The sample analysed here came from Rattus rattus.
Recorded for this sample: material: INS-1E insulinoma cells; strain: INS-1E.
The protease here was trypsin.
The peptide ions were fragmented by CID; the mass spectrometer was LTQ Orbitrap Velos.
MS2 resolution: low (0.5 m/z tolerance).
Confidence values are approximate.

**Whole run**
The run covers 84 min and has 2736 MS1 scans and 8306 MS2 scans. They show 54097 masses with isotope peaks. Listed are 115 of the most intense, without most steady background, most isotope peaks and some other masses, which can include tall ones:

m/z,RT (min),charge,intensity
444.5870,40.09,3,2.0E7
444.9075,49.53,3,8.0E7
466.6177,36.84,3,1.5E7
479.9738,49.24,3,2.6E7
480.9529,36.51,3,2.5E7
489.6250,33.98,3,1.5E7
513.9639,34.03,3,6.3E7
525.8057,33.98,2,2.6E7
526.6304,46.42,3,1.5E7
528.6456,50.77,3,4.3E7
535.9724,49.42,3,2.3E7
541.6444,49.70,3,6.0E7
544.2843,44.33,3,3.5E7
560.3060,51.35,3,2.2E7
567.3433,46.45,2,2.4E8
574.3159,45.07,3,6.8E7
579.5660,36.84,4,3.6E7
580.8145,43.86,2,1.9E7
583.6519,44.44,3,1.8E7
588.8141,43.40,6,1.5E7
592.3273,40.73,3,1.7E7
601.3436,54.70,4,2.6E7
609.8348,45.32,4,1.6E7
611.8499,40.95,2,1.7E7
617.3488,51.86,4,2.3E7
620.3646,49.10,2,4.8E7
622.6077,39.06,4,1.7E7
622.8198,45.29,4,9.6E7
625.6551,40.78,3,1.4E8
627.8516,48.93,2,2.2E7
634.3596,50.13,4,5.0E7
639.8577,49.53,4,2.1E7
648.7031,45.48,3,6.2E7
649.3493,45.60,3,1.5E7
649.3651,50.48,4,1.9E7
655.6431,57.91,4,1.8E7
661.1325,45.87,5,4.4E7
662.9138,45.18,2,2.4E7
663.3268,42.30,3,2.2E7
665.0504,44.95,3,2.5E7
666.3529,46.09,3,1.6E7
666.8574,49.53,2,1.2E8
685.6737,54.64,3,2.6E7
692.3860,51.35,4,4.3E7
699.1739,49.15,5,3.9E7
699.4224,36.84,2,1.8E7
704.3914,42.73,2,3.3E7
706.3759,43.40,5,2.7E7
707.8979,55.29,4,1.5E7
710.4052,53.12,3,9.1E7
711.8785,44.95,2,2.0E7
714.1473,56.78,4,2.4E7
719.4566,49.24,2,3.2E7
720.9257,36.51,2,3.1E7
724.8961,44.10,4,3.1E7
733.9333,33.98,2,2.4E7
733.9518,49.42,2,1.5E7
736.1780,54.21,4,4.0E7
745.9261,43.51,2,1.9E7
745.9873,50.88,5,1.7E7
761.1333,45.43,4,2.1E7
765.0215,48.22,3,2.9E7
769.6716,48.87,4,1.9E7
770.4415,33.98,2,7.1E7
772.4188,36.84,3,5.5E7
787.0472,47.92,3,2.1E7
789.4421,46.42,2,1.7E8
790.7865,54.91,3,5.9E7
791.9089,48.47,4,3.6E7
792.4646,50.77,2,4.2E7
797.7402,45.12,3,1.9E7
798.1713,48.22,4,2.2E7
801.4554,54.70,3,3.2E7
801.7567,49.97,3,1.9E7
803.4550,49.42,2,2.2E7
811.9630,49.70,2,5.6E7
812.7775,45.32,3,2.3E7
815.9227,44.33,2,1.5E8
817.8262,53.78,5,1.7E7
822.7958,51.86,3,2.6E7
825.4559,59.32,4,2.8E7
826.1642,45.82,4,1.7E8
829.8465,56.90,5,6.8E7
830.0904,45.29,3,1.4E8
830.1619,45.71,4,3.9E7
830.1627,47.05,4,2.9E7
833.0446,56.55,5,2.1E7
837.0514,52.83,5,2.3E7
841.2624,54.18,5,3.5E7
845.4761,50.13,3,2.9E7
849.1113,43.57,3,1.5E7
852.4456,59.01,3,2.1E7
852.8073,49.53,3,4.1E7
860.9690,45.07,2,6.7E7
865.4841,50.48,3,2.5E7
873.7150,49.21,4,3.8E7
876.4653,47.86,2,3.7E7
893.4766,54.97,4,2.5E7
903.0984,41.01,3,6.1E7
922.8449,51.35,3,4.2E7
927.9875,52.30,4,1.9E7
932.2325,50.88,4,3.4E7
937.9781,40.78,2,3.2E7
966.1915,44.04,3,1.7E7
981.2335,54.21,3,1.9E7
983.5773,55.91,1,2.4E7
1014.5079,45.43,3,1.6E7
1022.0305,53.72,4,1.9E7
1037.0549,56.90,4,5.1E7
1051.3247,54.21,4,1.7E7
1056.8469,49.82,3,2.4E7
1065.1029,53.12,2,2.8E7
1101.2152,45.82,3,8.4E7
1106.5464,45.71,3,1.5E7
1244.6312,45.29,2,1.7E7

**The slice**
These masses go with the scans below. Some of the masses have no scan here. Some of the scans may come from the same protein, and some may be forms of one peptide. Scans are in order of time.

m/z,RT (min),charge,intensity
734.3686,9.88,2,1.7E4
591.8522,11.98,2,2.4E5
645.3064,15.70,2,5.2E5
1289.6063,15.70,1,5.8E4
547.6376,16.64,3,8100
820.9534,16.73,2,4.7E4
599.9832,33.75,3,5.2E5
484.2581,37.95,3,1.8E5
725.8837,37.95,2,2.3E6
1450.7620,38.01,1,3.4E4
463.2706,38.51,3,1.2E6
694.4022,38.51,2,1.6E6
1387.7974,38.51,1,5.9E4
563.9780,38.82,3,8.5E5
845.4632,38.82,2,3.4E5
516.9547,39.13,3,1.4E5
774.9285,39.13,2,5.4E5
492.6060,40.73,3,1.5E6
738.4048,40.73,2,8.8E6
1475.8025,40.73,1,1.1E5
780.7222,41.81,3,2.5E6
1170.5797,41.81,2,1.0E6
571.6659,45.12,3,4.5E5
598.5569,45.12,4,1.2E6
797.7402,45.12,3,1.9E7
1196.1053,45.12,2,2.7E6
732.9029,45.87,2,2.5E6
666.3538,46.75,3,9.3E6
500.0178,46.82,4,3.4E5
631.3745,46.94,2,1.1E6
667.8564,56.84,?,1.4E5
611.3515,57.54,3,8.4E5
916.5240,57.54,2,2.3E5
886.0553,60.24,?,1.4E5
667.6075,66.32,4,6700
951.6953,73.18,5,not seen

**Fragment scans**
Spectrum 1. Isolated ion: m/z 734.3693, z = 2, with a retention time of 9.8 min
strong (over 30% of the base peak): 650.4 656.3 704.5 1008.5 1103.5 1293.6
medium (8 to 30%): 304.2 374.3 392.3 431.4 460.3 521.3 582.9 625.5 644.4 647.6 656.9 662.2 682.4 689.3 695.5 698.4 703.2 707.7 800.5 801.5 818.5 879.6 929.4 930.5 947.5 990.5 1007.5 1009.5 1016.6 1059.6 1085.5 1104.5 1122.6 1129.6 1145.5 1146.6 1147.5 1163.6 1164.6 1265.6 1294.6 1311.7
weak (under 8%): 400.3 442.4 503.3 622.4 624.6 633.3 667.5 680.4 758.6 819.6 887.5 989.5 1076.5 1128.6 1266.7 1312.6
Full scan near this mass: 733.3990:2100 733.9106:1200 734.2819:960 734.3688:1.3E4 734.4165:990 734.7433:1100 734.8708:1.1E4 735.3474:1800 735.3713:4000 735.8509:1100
What it could be:
1. [iTRAQ8plex]-SEETQERER 99%
Peaks accounted for: y2 at 304.2, y3 at 460.3, y6 at 818.5, y7 at 947.5, y8 at 1076.5, b1 at 392.3, b2 at 521.3, b3 at 650.4, b5 at 879.6, b6 at 1008.5, b7 at 1164.6, b7++ at 582.9, b8 at 1293.6, b8++ at 647.6, y3-H2O at 442.4, y7-NH3 at 930.5, b2-H2O at 503.3, b3-NH3 at 633.3, b6-H2O at 990.5, b7-H2O at 1146.6, a3 at 622.4, a8 at 1265.6, y6 isotope at 819.6, b6 isotope at 1009.5, b8 isotope at 1294.6

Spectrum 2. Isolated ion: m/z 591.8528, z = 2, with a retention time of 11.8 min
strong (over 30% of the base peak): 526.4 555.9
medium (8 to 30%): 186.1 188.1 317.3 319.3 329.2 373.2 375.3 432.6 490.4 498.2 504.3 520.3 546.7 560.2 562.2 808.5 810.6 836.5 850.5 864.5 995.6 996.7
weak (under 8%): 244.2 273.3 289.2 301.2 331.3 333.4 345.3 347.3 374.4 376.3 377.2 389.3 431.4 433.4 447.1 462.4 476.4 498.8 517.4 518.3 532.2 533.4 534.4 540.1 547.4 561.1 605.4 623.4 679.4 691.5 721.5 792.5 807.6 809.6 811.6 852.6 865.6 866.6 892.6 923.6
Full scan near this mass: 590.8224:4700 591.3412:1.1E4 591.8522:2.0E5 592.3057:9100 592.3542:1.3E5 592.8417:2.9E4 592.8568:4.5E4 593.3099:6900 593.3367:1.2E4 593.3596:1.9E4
What it could be: not identified

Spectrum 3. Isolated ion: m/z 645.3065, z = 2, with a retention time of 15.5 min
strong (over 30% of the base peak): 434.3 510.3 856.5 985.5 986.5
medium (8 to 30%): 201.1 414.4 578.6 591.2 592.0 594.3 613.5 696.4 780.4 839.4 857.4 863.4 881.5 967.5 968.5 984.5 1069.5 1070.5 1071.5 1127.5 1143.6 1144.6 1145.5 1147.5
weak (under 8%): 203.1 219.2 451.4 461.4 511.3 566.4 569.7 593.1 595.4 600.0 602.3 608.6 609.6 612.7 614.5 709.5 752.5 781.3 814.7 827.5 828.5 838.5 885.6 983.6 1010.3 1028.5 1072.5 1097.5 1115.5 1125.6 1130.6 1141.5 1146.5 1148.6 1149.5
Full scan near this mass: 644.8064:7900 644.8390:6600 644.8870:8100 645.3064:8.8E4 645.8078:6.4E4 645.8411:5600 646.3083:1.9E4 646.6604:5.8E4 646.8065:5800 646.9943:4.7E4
What it could be:
1. [iTRAQ8plex]-EC[Carbamidomethyl]GETFSR 99%
Peaks accounted for: y4 at 510.3, y6 at 696.4, y7 at 856.5, b1 at 434.3, b2 at 594.3, b4 at 780.4, b5 at 881.5, b6 at 1028.5, b7 at 1115.5, y7-H2O at 838.5, y7-NH3 at 839.4, b5-H2O at 863.4, b7-H2O at 1097.5, a2 at 566.4, a4 at 752.5, y4 isotope at 511.3, b2 isotope at 595.4, b4 isotope at 781.3, y7 isotope at 857.4

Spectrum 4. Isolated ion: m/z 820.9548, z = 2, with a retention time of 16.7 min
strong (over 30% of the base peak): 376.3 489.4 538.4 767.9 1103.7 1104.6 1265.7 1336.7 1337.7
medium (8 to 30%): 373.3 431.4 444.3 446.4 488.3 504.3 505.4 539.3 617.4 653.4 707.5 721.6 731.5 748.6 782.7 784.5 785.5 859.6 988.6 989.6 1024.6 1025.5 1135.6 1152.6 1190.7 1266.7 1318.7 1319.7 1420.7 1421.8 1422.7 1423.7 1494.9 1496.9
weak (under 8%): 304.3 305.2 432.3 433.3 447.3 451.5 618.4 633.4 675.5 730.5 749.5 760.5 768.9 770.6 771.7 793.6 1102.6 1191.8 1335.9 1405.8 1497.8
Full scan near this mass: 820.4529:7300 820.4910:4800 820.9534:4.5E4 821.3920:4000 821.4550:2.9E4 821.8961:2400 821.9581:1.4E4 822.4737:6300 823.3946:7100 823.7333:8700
What it could be:
1. [iTRAQ8plex]-ALQNQEDSK[iTRAQ8plex] 99%
Peaks accounted for: y1 at 451.5, y2 at 538.4, y3 at 653.4, y4 at 782.7, y6 at 1024.6, y7 at 1152.6, y8 at 1265.7, y8++ at 633.4, b1 at 376.3, b2 at 489.4, b3 at 617.4, b4 at 731.5, b5 at 859.6, b6 at 988.6, b7 at 1103.7, b8 at 1190.7, y7-NH3 at 1135.6, y2 isotope at 539.3, b3 isotope at 618.4, y6 isotope at 1025.5, b7 isotope at 1104.6, b8 isotope at 1191.8, y8 isotope at 1266.7

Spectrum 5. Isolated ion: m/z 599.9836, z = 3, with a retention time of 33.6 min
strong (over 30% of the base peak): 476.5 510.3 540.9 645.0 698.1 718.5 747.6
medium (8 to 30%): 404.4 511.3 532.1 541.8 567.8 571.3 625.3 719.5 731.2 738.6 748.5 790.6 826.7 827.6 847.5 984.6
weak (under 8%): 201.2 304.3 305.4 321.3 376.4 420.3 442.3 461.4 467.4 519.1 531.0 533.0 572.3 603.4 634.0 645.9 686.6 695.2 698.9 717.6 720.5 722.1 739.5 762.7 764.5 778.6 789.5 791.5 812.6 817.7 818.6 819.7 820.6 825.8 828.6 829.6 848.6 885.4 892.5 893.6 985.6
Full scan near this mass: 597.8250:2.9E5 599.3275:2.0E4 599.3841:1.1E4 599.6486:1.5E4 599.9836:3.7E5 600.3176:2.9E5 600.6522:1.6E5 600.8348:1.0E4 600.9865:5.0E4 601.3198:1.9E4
What it could be:
1. [iTRAQ8plex]-VGAADEGRIDTAYR 99%
Peaks accounted for: y4 at 510.3, y5 at 625.3, y6 at 738.6, y8++ at 476.5, y9++ at 540.9, y11++ at 634.0, y13++ at 698.1, b1 at 404.4, b2 at 461.4, b4 at 603.4, b5 at 718.5, b6 at 847.5, b8++ at 531.0, b10++ at 645.0, b12++ at 731.2, b13++ at 812.6, a1 at 376.4, y4 isotope at 511.3, b5 isotope at 719.5, y6 isotope at 739.5, b6 isotope at 848.6

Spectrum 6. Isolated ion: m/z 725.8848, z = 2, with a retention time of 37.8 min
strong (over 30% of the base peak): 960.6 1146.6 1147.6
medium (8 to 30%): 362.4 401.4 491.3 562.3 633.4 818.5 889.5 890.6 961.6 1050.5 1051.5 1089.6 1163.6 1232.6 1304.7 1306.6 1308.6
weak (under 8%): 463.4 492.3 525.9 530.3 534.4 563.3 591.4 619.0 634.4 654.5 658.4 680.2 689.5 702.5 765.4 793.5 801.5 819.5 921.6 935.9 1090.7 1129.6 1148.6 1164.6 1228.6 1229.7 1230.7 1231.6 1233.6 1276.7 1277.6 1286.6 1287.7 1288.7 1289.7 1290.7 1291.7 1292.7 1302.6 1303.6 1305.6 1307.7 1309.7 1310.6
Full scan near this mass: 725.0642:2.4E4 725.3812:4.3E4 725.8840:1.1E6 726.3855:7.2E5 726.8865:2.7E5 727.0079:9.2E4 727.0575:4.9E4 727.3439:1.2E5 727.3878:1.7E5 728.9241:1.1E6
What it could be:
1. [iTRAQ8plex]-GEAAC[Carbamidomethyl]QELLR 99%
Peaks accounted for: y3 at 401.4, y4 at 530.3, y5 at 658.4, y6 at 818.5, y7 at 889.5, y8 at 960.6, y9 at 1089.6, b1 at 362.4, b2 at 491.3, b3 at 562.3, b4 at 633.4, b5 at 793.5, b6 at 921.6, b7 at 1050.5, b8 at 1163.6, b9 at 1276.7, y6-NH3 at 801.5, b8-NH3 at 1146.6, a2 at 463.4, a3 at 534.4, a5 at 765.4, b2 isotope at 492.3, b3 isotope at 563.3, b4 isotope at 634.4, y6 isotope at 819.5, y7 isotope at 890.6, y8 isotope at 961.6, b7 isotope at 1051.5, y9 isotope at 1090.7, b8-NH3 isotope at 1147.6, b8 isotope at 1164.6, b9 isotope at 1277.6

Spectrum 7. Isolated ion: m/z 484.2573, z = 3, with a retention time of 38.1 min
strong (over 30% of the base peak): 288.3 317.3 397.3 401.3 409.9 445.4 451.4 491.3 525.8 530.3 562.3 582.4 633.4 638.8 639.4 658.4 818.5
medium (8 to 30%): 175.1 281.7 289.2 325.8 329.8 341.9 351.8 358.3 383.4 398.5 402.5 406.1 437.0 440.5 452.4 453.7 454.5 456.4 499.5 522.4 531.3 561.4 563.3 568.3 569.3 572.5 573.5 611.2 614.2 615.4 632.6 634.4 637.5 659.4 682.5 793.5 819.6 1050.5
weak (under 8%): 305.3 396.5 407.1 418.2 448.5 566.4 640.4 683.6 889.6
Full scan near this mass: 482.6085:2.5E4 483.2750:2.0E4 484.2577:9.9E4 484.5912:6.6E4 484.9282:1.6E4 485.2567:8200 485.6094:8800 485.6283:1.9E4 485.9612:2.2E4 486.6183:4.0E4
The same neutral mass as scan 6, in a different charge state and at about the same time. The peaks in common include scan 6's b4, b5, b7, y3, y4, y5, y6 and y7.
What it could be:
1. [iTRAQ8plex]-GEAAC[Carbamidomethyl]QELLR 99%
Peaks accounted for: y1 at 175.1, y2 at 288.3, y3 at 401.3, y4 at 530.3, y5 at 658.4, y5++ at 329.8, y6 at 818.5, y6++ at 409.9, y7 at 889.6, y7++ at 445.4, b2 at 491.3, b3 at 562.3, b4 at 633.4, b5 at 793.5, b5++ at 397.3, b7 at 1050.5, b7++ at 525.8, b8++ at 582.4, b9++ at 638.8, y3-H2O at 383.4, b4-H2O at 615.4, y3 isotope at 402.5, y4 isotope at 531.3, b3 isotope at 563.3, b4 isotope at 634.4, y5 isotope at 659.4, y6 isotope at 819.6

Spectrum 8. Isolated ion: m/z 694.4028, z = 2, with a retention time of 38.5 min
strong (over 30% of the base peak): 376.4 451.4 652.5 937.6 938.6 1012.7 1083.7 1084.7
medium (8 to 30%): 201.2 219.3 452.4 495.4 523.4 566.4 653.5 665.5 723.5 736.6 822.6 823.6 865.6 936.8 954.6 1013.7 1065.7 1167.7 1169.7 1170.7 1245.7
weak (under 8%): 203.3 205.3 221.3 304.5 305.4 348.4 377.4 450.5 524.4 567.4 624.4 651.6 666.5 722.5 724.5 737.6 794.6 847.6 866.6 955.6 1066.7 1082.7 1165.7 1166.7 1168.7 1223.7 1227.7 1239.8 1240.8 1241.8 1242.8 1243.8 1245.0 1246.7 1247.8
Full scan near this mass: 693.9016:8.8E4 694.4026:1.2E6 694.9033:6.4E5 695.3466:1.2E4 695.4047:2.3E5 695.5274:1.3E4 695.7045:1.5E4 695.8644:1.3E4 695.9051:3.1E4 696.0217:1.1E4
What it could be:
1. [iTRAQ8plex]-AFEAVDK[iTRAQ8plex] 99%
Peaks accounted for: y1 at 451.4, y2 at 566.4, y3 at 665.5, y4 at 736.6, y5 at 865.6, y6 at 1012.7, b1 at 376.4, b2 at 523.4, b3 at 652.5, b4 at 723.5, b5 at 822.6, b6 at 937.6, y5-H2O at 847.6, a1 at 348.4, a2 at 495.4, a3 at 624.4, a5 at 794.6, b1 isotope at 377.4, y1 isotope at 452.4, b2 isotope at 524.4, y2 isotope at 567.4, b3 isotope at 653.5, y3 isotope at 666.5, b4 isotope at 724.5, y4 isotope at 737.6, b5 isotope at 823.6, y5 isotope at 866.6, b6 isotope at 938.6, y6 isotope at 1013.7

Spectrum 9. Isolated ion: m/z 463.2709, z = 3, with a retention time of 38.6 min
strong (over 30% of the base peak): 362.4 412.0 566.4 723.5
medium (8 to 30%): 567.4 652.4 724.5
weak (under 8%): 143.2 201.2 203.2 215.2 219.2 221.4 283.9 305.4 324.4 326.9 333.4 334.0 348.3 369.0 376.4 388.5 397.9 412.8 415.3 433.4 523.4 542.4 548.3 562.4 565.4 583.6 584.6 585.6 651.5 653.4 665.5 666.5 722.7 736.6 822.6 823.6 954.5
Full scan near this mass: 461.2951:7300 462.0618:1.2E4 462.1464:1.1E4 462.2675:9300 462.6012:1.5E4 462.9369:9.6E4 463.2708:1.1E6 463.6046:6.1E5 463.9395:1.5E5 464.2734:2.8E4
Same neutral mass as scan 8, in a different charge state and at about the same time. Shared peaks include scan 8's b1, b2, b3, b4, b5, y2 and y3.
What it could be:
1. [iTRAQ8plex]-AFEAVDK[iTRAQ8plex] 98%
Peaks accounted for: y2 at 566.4, y2++ at 283.9, y3 at 665.5, y3++ at 333.4, y4++ at 369.0, b1 at 376.4, b2 at 523.4, b3 at 652.4, b4 at 723.5, b4++ at 362.4, b5 at 822.6, b5++ at 412.0, y2-H2O at 548.3, y2 isotope at 567.4, b3 isotope at 653.4, y3 isotope at 666.5, b4 isotope at 724.5, b5 isotope at 823.6

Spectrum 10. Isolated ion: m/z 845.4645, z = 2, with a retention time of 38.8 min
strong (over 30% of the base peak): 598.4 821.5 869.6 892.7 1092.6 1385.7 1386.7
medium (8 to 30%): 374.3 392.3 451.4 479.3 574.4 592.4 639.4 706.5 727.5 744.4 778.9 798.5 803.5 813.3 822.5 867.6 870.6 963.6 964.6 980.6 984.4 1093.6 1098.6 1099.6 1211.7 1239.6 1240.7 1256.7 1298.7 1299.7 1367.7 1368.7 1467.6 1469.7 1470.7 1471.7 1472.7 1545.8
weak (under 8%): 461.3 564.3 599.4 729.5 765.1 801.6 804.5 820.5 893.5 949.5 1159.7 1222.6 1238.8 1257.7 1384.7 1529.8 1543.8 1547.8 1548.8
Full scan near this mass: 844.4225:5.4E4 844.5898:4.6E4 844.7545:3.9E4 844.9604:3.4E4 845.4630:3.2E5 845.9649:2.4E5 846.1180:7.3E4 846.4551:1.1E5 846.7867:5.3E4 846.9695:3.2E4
What it could be:
1. [iTRAQ8plex]-SSINDAAEFK[iTRAQ8plex] 99%
Peaks accounted for: y2 at 598.4, y3 at 727.5, y4 at 798.5, y5 at 869.6, y7 at 1098.6, y8 at 1211.7, y9 at 1298.7, b1 at 392.3, b2 at 479.3, b3 at 592.4, b4 at 706.5, b5 at 821.5, b6 at 892.7, b7 at 963.6, b8 at 1092.6, b9 at 1239.6, b2-H2O at 461.3, b3-H2O at 574.4, b5-H2O at 803.5, b9-NH3 at 1222.6, a3 at 564.3, y1 or a2 at 451.4, y2 isotope at 599.4, b5 isotope at 822.5, y5 isotope at 870.6, b6 isotope at 893.5, b7 isotope at 964.6, b8 isotope at 1093.6, y7 isotope at 1099.6, b9 isotope at 1240.7, y9 isotope at 1299.7

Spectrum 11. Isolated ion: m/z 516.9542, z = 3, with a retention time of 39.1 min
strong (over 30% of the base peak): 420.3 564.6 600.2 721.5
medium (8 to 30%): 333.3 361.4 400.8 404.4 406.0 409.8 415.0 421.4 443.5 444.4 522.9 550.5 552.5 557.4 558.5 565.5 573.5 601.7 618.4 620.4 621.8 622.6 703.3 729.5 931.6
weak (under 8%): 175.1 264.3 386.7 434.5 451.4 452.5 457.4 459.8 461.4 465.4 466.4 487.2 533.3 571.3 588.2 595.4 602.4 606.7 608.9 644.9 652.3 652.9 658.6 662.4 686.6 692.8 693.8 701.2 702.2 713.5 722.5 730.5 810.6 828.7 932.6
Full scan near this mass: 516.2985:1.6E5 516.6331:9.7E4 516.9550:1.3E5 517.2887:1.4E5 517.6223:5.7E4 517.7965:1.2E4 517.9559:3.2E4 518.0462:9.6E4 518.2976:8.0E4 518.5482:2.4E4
What it could be:
1. [iTRAQ8plex]-EGETPLLTASAR 99%
Peaks accounted for: y1 at 175.1, y3 at 333.3, y4 at 404.4, y6 at 618.4, y8 at 828.7, y8++ at 415.0, y9++ at 465.4, b1 at 434.5, b3 at 620.4, b4 at 721.5, b4++ at 361.4, b5++ at 409.8, b6 at 931.6, b6++ at 466.4, b7++ at 522.9, b8++ at 573.5, b9++ at 608.9, y7-H2O at 713.5, y8-H2O at 810.6, y8-H2O++ at 406.0, b3-H2O at 602.4, b8-H2O++ at 564.6, b9-H2O++ at 600.2, b4 isotope at 722.5, b6 isotope at 932.6

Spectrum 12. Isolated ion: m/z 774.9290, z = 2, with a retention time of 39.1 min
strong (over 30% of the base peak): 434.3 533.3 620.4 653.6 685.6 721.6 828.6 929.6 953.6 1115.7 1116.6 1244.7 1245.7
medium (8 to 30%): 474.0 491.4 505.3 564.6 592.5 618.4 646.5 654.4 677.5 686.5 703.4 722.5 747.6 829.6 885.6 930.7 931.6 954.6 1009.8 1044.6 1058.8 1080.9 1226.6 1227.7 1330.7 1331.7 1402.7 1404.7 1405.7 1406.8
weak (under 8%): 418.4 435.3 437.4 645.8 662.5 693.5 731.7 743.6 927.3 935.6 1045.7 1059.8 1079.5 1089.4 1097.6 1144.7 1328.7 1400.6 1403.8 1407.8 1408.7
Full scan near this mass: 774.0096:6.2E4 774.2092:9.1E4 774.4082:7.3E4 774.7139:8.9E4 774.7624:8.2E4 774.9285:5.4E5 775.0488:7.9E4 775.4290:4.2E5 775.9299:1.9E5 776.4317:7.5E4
Same neutral mass as scan 11, in a different charge state and at about the same time. The peaks in common include scan 11's b1, b3, b4, b6, y6 and y8.
What it could be:
1. [iTRAQ8plex]-EGETPLLTASAR 99%
Peaks accounted for: y5 at 505.3, y6 at 618.4, y7 at 731.7, y8 at 828.6, y9 at 929.6, y10 at 1058.8, y11 at 1115.7, b1 at 434.3, b2 at 491.4, b3 at 620.4, b4 at 721.6, b6 at 931.6, b7 at 1044.6, y11-H2O at 1097.6, b4-H2O at 703.4, a3 at 592.5, a4 at 693.5, b1 isotope at 435.3, b4 isotope at 722.5, y8 isotope at 829.6, y9 isotope at 930.7, b7 isotope at 1045.7, y10 isotope at 1059.8, y11 isotope at 1116.6

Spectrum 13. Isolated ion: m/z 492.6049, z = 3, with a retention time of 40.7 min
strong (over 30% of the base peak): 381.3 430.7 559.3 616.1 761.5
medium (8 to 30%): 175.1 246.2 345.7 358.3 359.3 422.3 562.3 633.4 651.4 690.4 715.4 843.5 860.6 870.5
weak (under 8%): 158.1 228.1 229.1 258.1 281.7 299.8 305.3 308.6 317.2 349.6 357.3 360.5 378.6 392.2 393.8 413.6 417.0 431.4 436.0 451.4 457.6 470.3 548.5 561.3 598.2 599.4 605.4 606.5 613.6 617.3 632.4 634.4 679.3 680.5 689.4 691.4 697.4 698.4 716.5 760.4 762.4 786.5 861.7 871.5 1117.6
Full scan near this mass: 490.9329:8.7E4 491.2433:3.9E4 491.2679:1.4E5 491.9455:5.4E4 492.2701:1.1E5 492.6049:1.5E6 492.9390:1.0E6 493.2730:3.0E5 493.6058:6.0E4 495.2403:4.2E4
What it could be:
1. [iTRAQ8plex]-GEAAGAVQELAR 90%
Peaks accounted for: y1 at 175.1, y2 at 246.2, y3 at 359.3, y5++ at 308.6, y6 at 715.4, y6++ at 358.3, y7 at 786.5, y7++ at 393.8, y8 at 843.5, y8++ at 422.3, y9++ at 457.6, b3 at 562.3, b4 at 633.4, b5 at 690.4, b5++ at 345.7, b6 at 761.5, b6++ at 381.3, b7 at 860.6, b7++ at 430.7, b9 at 1117.6, b9++ at 559.3, b10++ at 616.1, b11++ at 651.4, y2-H2O at 228.1, y4-H2O at 470.3, y6-NH3 at 698.4, y3 isotope at 360.5, b4 isotope at 634.4, b5 isotope at 691.4, y6 isotope at 716.5, b6 isotope at 762.4, b7 isotope at 861.7

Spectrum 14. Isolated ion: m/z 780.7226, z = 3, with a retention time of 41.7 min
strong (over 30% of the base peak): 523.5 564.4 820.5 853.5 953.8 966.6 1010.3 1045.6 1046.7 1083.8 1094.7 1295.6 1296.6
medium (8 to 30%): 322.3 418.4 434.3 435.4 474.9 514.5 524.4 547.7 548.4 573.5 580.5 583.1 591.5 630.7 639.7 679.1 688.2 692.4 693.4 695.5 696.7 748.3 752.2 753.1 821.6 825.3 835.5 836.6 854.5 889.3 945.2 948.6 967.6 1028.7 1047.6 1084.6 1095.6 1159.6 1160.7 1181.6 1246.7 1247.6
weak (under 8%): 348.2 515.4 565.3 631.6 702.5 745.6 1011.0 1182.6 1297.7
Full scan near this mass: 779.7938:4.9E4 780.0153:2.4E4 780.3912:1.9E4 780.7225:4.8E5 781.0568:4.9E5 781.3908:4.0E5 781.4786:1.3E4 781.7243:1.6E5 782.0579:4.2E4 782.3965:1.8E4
What it could be:
1. [iTRAQ8plex]-ENM[Oxidation]ASLQSNPQQQELFR 99%
Peaks accounted for: y2 at 322.3, y3 at 435.4, y4 at 564.4, y5 at 692.4, y6 at 820.5, y7 at 948.6, y7++ at 474.9, y8 at 1045.6, y8++ at 523.5, y9 at 1159.6, y9++ at 580.5, y10 at 1246.7, b1 at 434.3, b2 at 548.4, b3 at 695.5, b3++ at 348.2, b5 at 853.5, b6 at 966.6, b7 at 1094.7, b8 at 1181.6, b8++ at 591.5, b9 at 1295.6, b12++ at 825.3, b13++ at 889.3, b15++ at 1010.3, b16++ at 1083.8, y8-H2O++ at 514.5, y11-H2O++ at 679.1, b5-H2O at 835.5, y11++ or b10-H2O++ at 688.2, b14++ or y16++ at 953.8, y4 isotope at 565.3, y5 isotope at 693.4, y6 isotope at 821.6, b5-H2O isotope at 836.6, b5 isotope at 854.5, b6 isotope at 967.6, y8 isotope at 1046.7, b7 isotope at 1095.6, y9 isotope at 1160.7, b8 isotope at 1182.6, y10 isotope at 1247.6, b9 isotope at 1296.6

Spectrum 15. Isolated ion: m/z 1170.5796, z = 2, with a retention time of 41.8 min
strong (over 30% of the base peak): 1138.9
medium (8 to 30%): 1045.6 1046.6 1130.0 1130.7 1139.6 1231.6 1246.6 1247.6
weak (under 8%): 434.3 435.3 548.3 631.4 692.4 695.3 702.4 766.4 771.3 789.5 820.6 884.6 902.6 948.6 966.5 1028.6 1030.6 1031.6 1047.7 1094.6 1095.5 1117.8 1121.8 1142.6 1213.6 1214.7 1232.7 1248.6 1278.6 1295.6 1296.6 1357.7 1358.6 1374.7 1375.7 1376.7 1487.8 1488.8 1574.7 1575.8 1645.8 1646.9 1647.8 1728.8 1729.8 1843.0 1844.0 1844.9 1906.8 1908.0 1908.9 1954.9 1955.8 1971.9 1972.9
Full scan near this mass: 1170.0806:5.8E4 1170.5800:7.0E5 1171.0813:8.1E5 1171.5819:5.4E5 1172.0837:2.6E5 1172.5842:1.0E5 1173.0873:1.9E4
The same neutral mass as scan 14, in a different charge state and at about the same time. Recurring here: scan 14's b6, b7, b9, y3, y5, y6, y8 and y10.
What it could be:
1. [iTRAQ8plex]-ENM[Oxidation]ASLQSNPQQQELFR 99%
Peaks accounted for: y3 at 435.3, y5 at 692.4, y6 at 820.6, y8 at 1045.6, y10 at 1246.6, y12 at 1487.8, y13 at 1574.7, y14 at 1645.8, y16 at 1906.8, b1 at 434.3, b2 at 548.3, b3 at 695.3, b4 at 766.4, b6 at 966.5, b7 at 1094.6, b9 at 1295.6, y9-NH3 at 1142.6, y11-NH3 at 1357.7, b9-NH3 at 1278.6, b10-NH3 at 1375.7, y8 isotope at 1046.6, b7 isotope at 1095.5, y10 isotope at 1247.6, b9 isotope at 1296.6, y11-NH3 isotope at 1358.6, b10-NH3 isotope at 1376.7, y12 isotope at 1488.8, y13 isotope at 1575.8, y14 isotope at 1646.9

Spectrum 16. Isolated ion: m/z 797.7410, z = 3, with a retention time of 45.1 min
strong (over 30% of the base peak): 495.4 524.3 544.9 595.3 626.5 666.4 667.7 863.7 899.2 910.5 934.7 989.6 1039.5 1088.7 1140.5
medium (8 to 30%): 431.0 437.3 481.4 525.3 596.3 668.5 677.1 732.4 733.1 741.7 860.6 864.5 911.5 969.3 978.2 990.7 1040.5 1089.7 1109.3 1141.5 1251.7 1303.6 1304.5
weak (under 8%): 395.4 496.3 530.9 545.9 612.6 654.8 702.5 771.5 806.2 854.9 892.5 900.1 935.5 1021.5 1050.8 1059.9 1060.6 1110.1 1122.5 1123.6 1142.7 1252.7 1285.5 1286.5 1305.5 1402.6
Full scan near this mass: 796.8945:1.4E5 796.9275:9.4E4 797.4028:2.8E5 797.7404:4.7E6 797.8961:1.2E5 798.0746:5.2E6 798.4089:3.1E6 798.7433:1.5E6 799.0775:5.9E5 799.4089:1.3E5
What it could be:
1. [iTRAQ8plex]-RGAISAEVYTEEDAASYVR 99%
Peaks accounted for: y3 at 437.3, y4 at 524.3, y5 at 595.3, y6 at 666.4, y8 at 910.5, y9 at 1039.5, y10 at 1140.5, y11 at 1303.6, y12 at 1402.6, b4 at 702.5, b5++ at 395.4, b6 at 860.6, b6++ at 431.0, b7 at 989.6, b7++ at 495.4, b8 at 1088.7, b8++ at 544.9, b9 at 1251.7, b9++ at 626.5, b10++ at 677.1, b11++ at 741.7, b12++ at 806.2, b13++ at 863.7, b14++ at 899.2, b15++ at 934.7, b16++ at 978.2, b18++ at 1109.3, y8-H2O at 892.5, y9-H2O at 1021.5, y10-H2O at 1122.5, b5-H2O at 771.5, b11-H2O++ at 732.4, y4 isotope at 525.3, y5 isotope at 596.3, y8 isotope at 911.5, b7 isotope at 990.7, y9 isotope at 1040.5, b8 isotope at 1089.7, y10 isotope at 1141.5, b9 isotope at 1252.7, y11 isotope at 1304.5

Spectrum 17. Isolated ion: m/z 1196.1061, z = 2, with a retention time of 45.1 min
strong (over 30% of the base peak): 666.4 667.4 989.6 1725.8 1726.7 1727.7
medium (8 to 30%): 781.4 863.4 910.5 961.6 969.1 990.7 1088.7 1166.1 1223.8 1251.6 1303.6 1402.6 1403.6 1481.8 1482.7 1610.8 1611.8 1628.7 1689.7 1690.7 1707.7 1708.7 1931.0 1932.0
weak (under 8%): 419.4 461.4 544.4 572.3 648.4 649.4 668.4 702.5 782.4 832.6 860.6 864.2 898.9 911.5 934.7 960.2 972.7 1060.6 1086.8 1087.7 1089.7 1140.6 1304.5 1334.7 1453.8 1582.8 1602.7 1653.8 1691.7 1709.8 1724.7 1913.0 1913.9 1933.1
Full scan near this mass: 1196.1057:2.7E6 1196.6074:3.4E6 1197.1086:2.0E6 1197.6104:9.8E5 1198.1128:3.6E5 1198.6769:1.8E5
Same neutral mass as scan 16, at another charge and at about the same time. Shared peaks include that scan's b9, b13++, b14++, y6, y8, y10, y11 and y12.
What it could be:
1. [iTRAQ8plex]-RGAISAEVYTEEDAASYVR 99%
Peaks accounted for: y6 at 666.4, y7 at 781.4, y8 at 910.5, y10 at 1140.6, y11 at 1303.6, y12 at 1402.6, y14 at 1602.7, y15 at 1689.7, y18 at 1931.0, b1 at 461.4, b4 at 702.5, b6 at 860.6, b7 at 989.6, b8 at 1088.7, b9 at 1251.6, b11 at 1481.8, b12 at 1610.8, b13 at 1725.8, b13++ at 863.4, b14++ at 898.9, y6-H2O at 648.4, y18-H2O at 1913.0, b3-NH3 at 572.3, b10-H2O at 1334.7, b13-H2O at 1707.7, b16-H2O++ at 969.1, a6 at 832.6, a7 at 961.6, a8 at 1060.6, a11 at 1453.8, a12 at 1582.8, y6 isotope at 667.4, y7 isotope at 782.4, y8 isotope at 911.5, b7 isotope at 990.7, b8 isotope at 1089.7, y11 isotope at 1304.5, y12 isotope at 1403.6, b11 isotope at 1482.7, b12 isotope at 1611.8, b13 isotope at 1726.7, y18 isotope at 1932.0

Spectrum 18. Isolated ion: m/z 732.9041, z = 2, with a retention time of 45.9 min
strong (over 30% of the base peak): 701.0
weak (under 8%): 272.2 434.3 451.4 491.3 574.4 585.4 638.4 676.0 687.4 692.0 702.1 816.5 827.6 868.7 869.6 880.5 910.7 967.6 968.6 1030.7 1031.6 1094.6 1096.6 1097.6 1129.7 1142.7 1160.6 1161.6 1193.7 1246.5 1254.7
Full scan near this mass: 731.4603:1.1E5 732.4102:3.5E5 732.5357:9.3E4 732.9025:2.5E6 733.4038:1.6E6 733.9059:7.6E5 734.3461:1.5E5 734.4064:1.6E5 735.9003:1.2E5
What it could be:
1. [iTRAQ8plex]-EGM[Oxidation]LETLVPR 90%
Peaks accounted for: y2 at 272.2, y5 at 585.4, y9 at 1031.6, b1 at 434.3, b3 at 638.4, b5 at 880.5, b7 at 1094.6, b8 at 1193.7

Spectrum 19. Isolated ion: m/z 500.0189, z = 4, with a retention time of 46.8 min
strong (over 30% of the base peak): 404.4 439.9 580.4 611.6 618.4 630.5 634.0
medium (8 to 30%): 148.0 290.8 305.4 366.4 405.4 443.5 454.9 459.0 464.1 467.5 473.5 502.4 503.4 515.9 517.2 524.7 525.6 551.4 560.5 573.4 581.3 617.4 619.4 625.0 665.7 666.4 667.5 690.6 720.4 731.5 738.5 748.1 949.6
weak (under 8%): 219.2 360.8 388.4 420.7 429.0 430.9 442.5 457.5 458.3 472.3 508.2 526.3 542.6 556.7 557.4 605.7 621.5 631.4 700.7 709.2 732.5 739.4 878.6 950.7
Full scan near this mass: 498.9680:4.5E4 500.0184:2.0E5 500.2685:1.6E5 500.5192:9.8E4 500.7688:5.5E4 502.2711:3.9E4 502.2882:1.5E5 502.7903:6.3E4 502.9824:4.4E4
What it could be:
1. [iTRAQ8plex]-VVDLM[Oxidation]AYM[Oxidation]ASK[iTRAQ8plex]E 99%
Peaks accounted for: y1 at 148.0, y2 at 580.4, y2++ at 290.8, y3 at 667.5, y4 at 738.5, y5++ at 443.5, y6++ at 524.7, y7++ at 560.5, y8++ at 634.0, y9++ at 690.6, y10++ at 748.1, b1 at 404.4, b3 at 618.4, b4 at 731.5, b4++ at 366.4, b5 at 878.6, b5++ at 439.9, b6 at 949.6, b8++ at 630.5, b9++ at 665.7, y4-H2O at 720.4, y6-H2O++ at 515.9, y7-H2O++ at 551.4, y8-H2O++ at 625.0, b8-H2O++ at 621.5, b1 isotope at 405.4, y2 isotope at 581.3, b3 isotope at 619.4, b4 isotope at 732.5, y4 isotope at 739.4, b6 isotope at 950.7

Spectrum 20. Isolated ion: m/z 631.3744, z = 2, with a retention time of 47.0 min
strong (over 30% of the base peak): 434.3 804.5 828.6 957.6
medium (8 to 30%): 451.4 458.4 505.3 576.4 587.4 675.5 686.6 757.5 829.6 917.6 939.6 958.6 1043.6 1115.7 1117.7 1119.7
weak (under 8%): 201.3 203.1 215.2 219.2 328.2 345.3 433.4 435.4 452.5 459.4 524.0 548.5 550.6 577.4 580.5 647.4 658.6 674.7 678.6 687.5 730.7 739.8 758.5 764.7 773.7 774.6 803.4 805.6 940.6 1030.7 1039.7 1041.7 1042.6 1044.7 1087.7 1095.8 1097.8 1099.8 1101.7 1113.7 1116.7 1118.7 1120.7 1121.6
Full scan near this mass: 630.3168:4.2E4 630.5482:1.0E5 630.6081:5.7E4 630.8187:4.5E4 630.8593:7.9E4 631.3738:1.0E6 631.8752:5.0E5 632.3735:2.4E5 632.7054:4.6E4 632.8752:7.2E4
What it could be:
1. [iTRAQ8plex]-EAAVELLGR 99%
Peaks accounted for: y3 at 345.3, y4 at 458.4, y5 at 587.4, y6 at 686.6, y7 at 757.5, y8 at 828.6, b1 at 434.3, b2 at 505.3, b3 at 576.4, b4 at 675.5, b5 at 804.5, b6 at 917.6, b7 at 1030.7, b8 at 1087.7, y2-NH3 at 215.2, y3-NH3 at 328.2, a3 at 548.5, a4 at 647.4, b1 isotope at 435.4, y4 isotope at 459.4, b3 isotope at 577.4, y6 isotope at 687.5, y7 isotope at 758.5, b5 isotope at 805.6, y8 isotope at 829.6

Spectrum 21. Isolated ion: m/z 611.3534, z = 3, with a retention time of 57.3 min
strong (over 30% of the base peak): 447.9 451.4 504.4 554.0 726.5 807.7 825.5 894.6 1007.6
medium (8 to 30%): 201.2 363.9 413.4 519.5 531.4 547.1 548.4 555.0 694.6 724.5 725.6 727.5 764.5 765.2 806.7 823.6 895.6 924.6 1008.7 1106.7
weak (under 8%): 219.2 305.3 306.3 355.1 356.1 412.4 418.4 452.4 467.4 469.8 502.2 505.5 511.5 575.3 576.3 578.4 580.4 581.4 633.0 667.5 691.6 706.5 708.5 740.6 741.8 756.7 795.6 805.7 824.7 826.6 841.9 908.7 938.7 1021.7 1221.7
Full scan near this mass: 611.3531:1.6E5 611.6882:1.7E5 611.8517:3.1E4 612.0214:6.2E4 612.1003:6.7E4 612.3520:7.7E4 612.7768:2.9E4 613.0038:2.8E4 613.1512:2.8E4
What it could be:
1. [iTRAQ8plex]-LLYEALVDC[Carbamidomethyl]K[iTRAQ8plex] 99%
Peaks accounted for: y1 at 451.4, y3 at 726.5, y3++ at 363.9, y4 at 825.5, y4++ at 413.4, y5 at 938.7, y5++ at 469.8, b1 at 418.4, b2 at 531.4, b3 at 694.6, b4 at 823.6, b5 at 894.6, b5++ at 447.9, b6 at 1007.6, b6++ at 504.4, b7 at 1106.7, b7++ at 554.0, b8 at 1221.7, b9++ at 691.6, a4 at 795.6, y1 isotope at 452.4, y3 isotope at 727.5, b4 isotope at 824.7, y4 isotope at 826.6, b5 isotope at 895.6, b6 isotope at 1008.7

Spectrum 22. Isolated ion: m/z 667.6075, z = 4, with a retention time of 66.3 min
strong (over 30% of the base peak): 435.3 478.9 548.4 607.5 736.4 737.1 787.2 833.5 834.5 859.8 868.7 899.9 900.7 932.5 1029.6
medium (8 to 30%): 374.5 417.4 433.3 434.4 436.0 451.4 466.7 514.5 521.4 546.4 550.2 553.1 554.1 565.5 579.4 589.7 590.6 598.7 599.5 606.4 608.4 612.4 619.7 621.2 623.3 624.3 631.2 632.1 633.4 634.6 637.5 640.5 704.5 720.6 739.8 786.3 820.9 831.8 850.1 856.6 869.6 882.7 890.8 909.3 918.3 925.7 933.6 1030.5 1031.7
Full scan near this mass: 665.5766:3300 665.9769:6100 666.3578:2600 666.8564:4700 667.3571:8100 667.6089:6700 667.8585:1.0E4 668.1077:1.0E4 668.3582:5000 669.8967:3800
What it could be:
1. [iTRAQ8plex]-GAISAEVYTEEDAASYVRK[iTRAQ8plex] 99%
Peaks accounted for: y1 at 451.4, y2 at 607.5, y4 at 869.6, y4++ at 435.3, y5++ at 478.9, y6++ at 514.5, y10++ at 736.4, y11++ at 787.2, y12++ at 868.7, y13++ at 918.3, b2 at 433.3, b3 at 546.4, b4 at 633.4, b5 at 704.5, b6 at 833.5, b7 at 932.5, b13++ at 820.9, b14++ at 856.6, b15++ at 899.9, y2 isotope at 608.4, b6 isotope at 834.5, b7 isotope at 933.6

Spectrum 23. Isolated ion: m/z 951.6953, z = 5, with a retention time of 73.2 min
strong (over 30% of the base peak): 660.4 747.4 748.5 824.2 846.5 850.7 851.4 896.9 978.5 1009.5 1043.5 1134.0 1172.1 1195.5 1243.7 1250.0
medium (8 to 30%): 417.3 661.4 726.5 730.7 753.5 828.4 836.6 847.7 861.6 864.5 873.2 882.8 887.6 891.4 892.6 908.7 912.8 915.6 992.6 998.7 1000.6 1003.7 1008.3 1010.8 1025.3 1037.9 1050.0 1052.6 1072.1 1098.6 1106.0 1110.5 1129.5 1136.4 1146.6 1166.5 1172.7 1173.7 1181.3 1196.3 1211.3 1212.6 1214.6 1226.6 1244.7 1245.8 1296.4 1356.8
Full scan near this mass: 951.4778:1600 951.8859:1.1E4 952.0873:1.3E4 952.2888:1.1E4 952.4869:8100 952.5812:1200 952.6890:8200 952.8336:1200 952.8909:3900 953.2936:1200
What it could be: no reliable match

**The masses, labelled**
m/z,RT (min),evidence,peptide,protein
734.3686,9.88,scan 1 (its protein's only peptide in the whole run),[iTRAQ8plex]-SEETQERER,Eif4b (rests on one peptide)
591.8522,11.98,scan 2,not assigned,-
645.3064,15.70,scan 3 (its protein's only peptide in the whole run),[iTRAQ8plex]-EC[Carbamidomethyl]GETFSR,Peg3 (rests on one peptide)
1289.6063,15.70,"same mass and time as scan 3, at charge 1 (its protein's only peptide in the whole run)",[iTRAQ8plex]-EC[Carbamidomethyl]GETFSR,Peg3 (rests on one peptide)
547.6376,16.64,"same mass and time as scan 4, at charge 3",[iTRAQ8plex]-ALQNQEDSK[iTRAQ8plex],Gpkow
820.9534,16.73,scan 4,[iTRAQ8plex]-ALQNQEDSK[iTRAQ8plex],Gpkow
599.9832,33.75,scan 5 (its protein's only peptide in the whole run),[iTRAQ8plex]-VGAADEGRIDTAYR,Aars2 (rests on one peptide)
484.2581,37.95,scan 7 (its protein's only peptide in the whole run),[iTRAQ8plex]-GEAAC[Carbamidomethyl]QELLR,Nol3 (rests on one peptide)
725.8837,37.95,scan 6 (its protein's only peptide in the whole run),[iTRAQ8plex]-GEAAC[Carbamidomethyl]QELLR,Nol3 (rests on one peptide)
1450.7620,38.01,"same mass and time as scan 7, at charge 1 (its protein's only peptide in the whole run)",[iTRAQ8plex]-GEAAC[Carbamidomethyl]QELLR,Nol3 (rests on one peptide)
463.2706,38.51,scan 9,[iTRAQ8plex]-AFEAVDK[iTRAQ8plex],Dnajc8
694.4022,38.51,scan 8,[iTRAQ8plex]-AFEAVDK[iTRAQ8plex],Dnajc8
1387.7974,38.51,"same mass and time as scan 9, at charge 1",[iTRAQ8plex]-AFEAVDK[iTRAQ8plex],Dnajc8
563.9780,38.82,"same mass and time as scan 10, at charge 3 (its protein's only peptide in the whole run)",[iTRAQ8plex]-SSINDAAEFK[iTRAQ8plex],Myo1d (rests on one peptide)
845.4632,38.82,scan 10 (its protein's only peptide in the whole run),[iTRAQ8plex]-SSINDAAEFK[iTRAQ8plex],Myo1d (rests on one peptide)
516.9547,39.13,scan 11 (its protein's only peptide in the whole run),[iTRAQ8plex]-EGETPLLTASAR,Dapk1 (rests on one peptide)
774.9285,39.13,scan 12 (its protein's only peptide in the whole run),[iTRAQ8plex]-EGETPLLTASAR,Dapk1 (rests on one peptide)
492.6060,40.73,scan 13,[iTRAQ8plex]-GEAAGAVQELAR,Pcsk1n
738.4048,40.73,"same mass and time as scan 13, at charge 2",[iTRAQ8plex]-GEAAGAVQELAR,Pcsk1n
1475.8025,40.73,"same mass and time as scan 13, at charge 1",[iTRAQ8plex]-GEAAGAVQELAR,Pcsk1n
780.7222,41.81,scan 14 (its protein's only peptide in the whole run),[iTRAQ8plex]-ENM[Oxidation]ASLQSNPQQQELFR,Acadvl (rests on one peptide)
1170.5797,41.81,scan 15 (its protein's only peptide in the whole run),[iTRAQ8plex]-ENM[Oxidation]ASLQSNPQQQELFR,Acadvl (rests on one peptide)
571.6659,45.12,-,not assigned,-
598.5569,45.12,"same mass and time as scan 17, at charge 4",[iTRAQ8plex]-RGAISAEVYTEEDAASYVR,Prkar1a
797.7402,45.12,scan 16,[iTRAQ8plex]-RGAISAEVYTEEDAASYVR,Prkar1a
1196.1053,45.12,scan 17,[iTRAQ8plex]-RGAISAEVYTEEDAASYVR,Prkar1a
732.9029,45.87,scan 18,[iTRAQ8plex]-EGM[Oxidation]LETLVPR,Gpkow
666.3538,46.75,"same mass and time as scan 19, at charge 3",[iTRAQ8plex]-VVDLM[Oxidation]AYM[Oxidation]ASK[iTRAQ8plex]E,Gapdh
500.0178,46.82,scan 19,[iTRAQ8plex]-VVDLM[Oxidation]AYM[Oxidation]ASK[iTRAQ8plex]E,Gapdh
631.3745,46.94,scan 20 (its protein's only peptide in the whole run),[iTRAQ8plex]-EAAVELLGR,Nipbl (rests on one peptide)
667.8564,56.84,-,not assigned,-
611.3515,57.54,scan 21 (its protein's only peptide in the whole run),[iTRAQ8plex]-LLYEALVDC[Carbamidomethyl]K[iTRAQ8plex],Eif3m (rests on one peptide)
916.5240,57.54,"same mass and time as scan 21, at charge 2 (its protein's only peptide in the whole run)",[iTRAQ8plex]-LLYEALVDC[Carbamidomethyl]K[iTRAQ8plex],Eif3m (rests on one peptide)
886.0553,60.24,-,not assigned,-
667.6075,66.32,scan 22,[iTRAQ8plex]-GAISAEVYTEEDAASYVRK[iTRAQ8plex],Prkar1a
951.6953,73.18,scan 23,not assigned,-

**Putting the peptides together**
- Scans 4 and 18: 2 peptides of G-patch domain and KOW motifs-containing protein (Gpkow, G3V8Z3, Rattus norvegicus). These scans cover residues 326-334 and 418-427 of its 487 residues.
- Scans 16, 17 and 22: 2 peptides of cAMP-dependent protein kinase type I-alpha regulatory subunit (Prkar1a, P09456, Rattus norvegicus). These scans cover residues 97-116 of its 381 residues.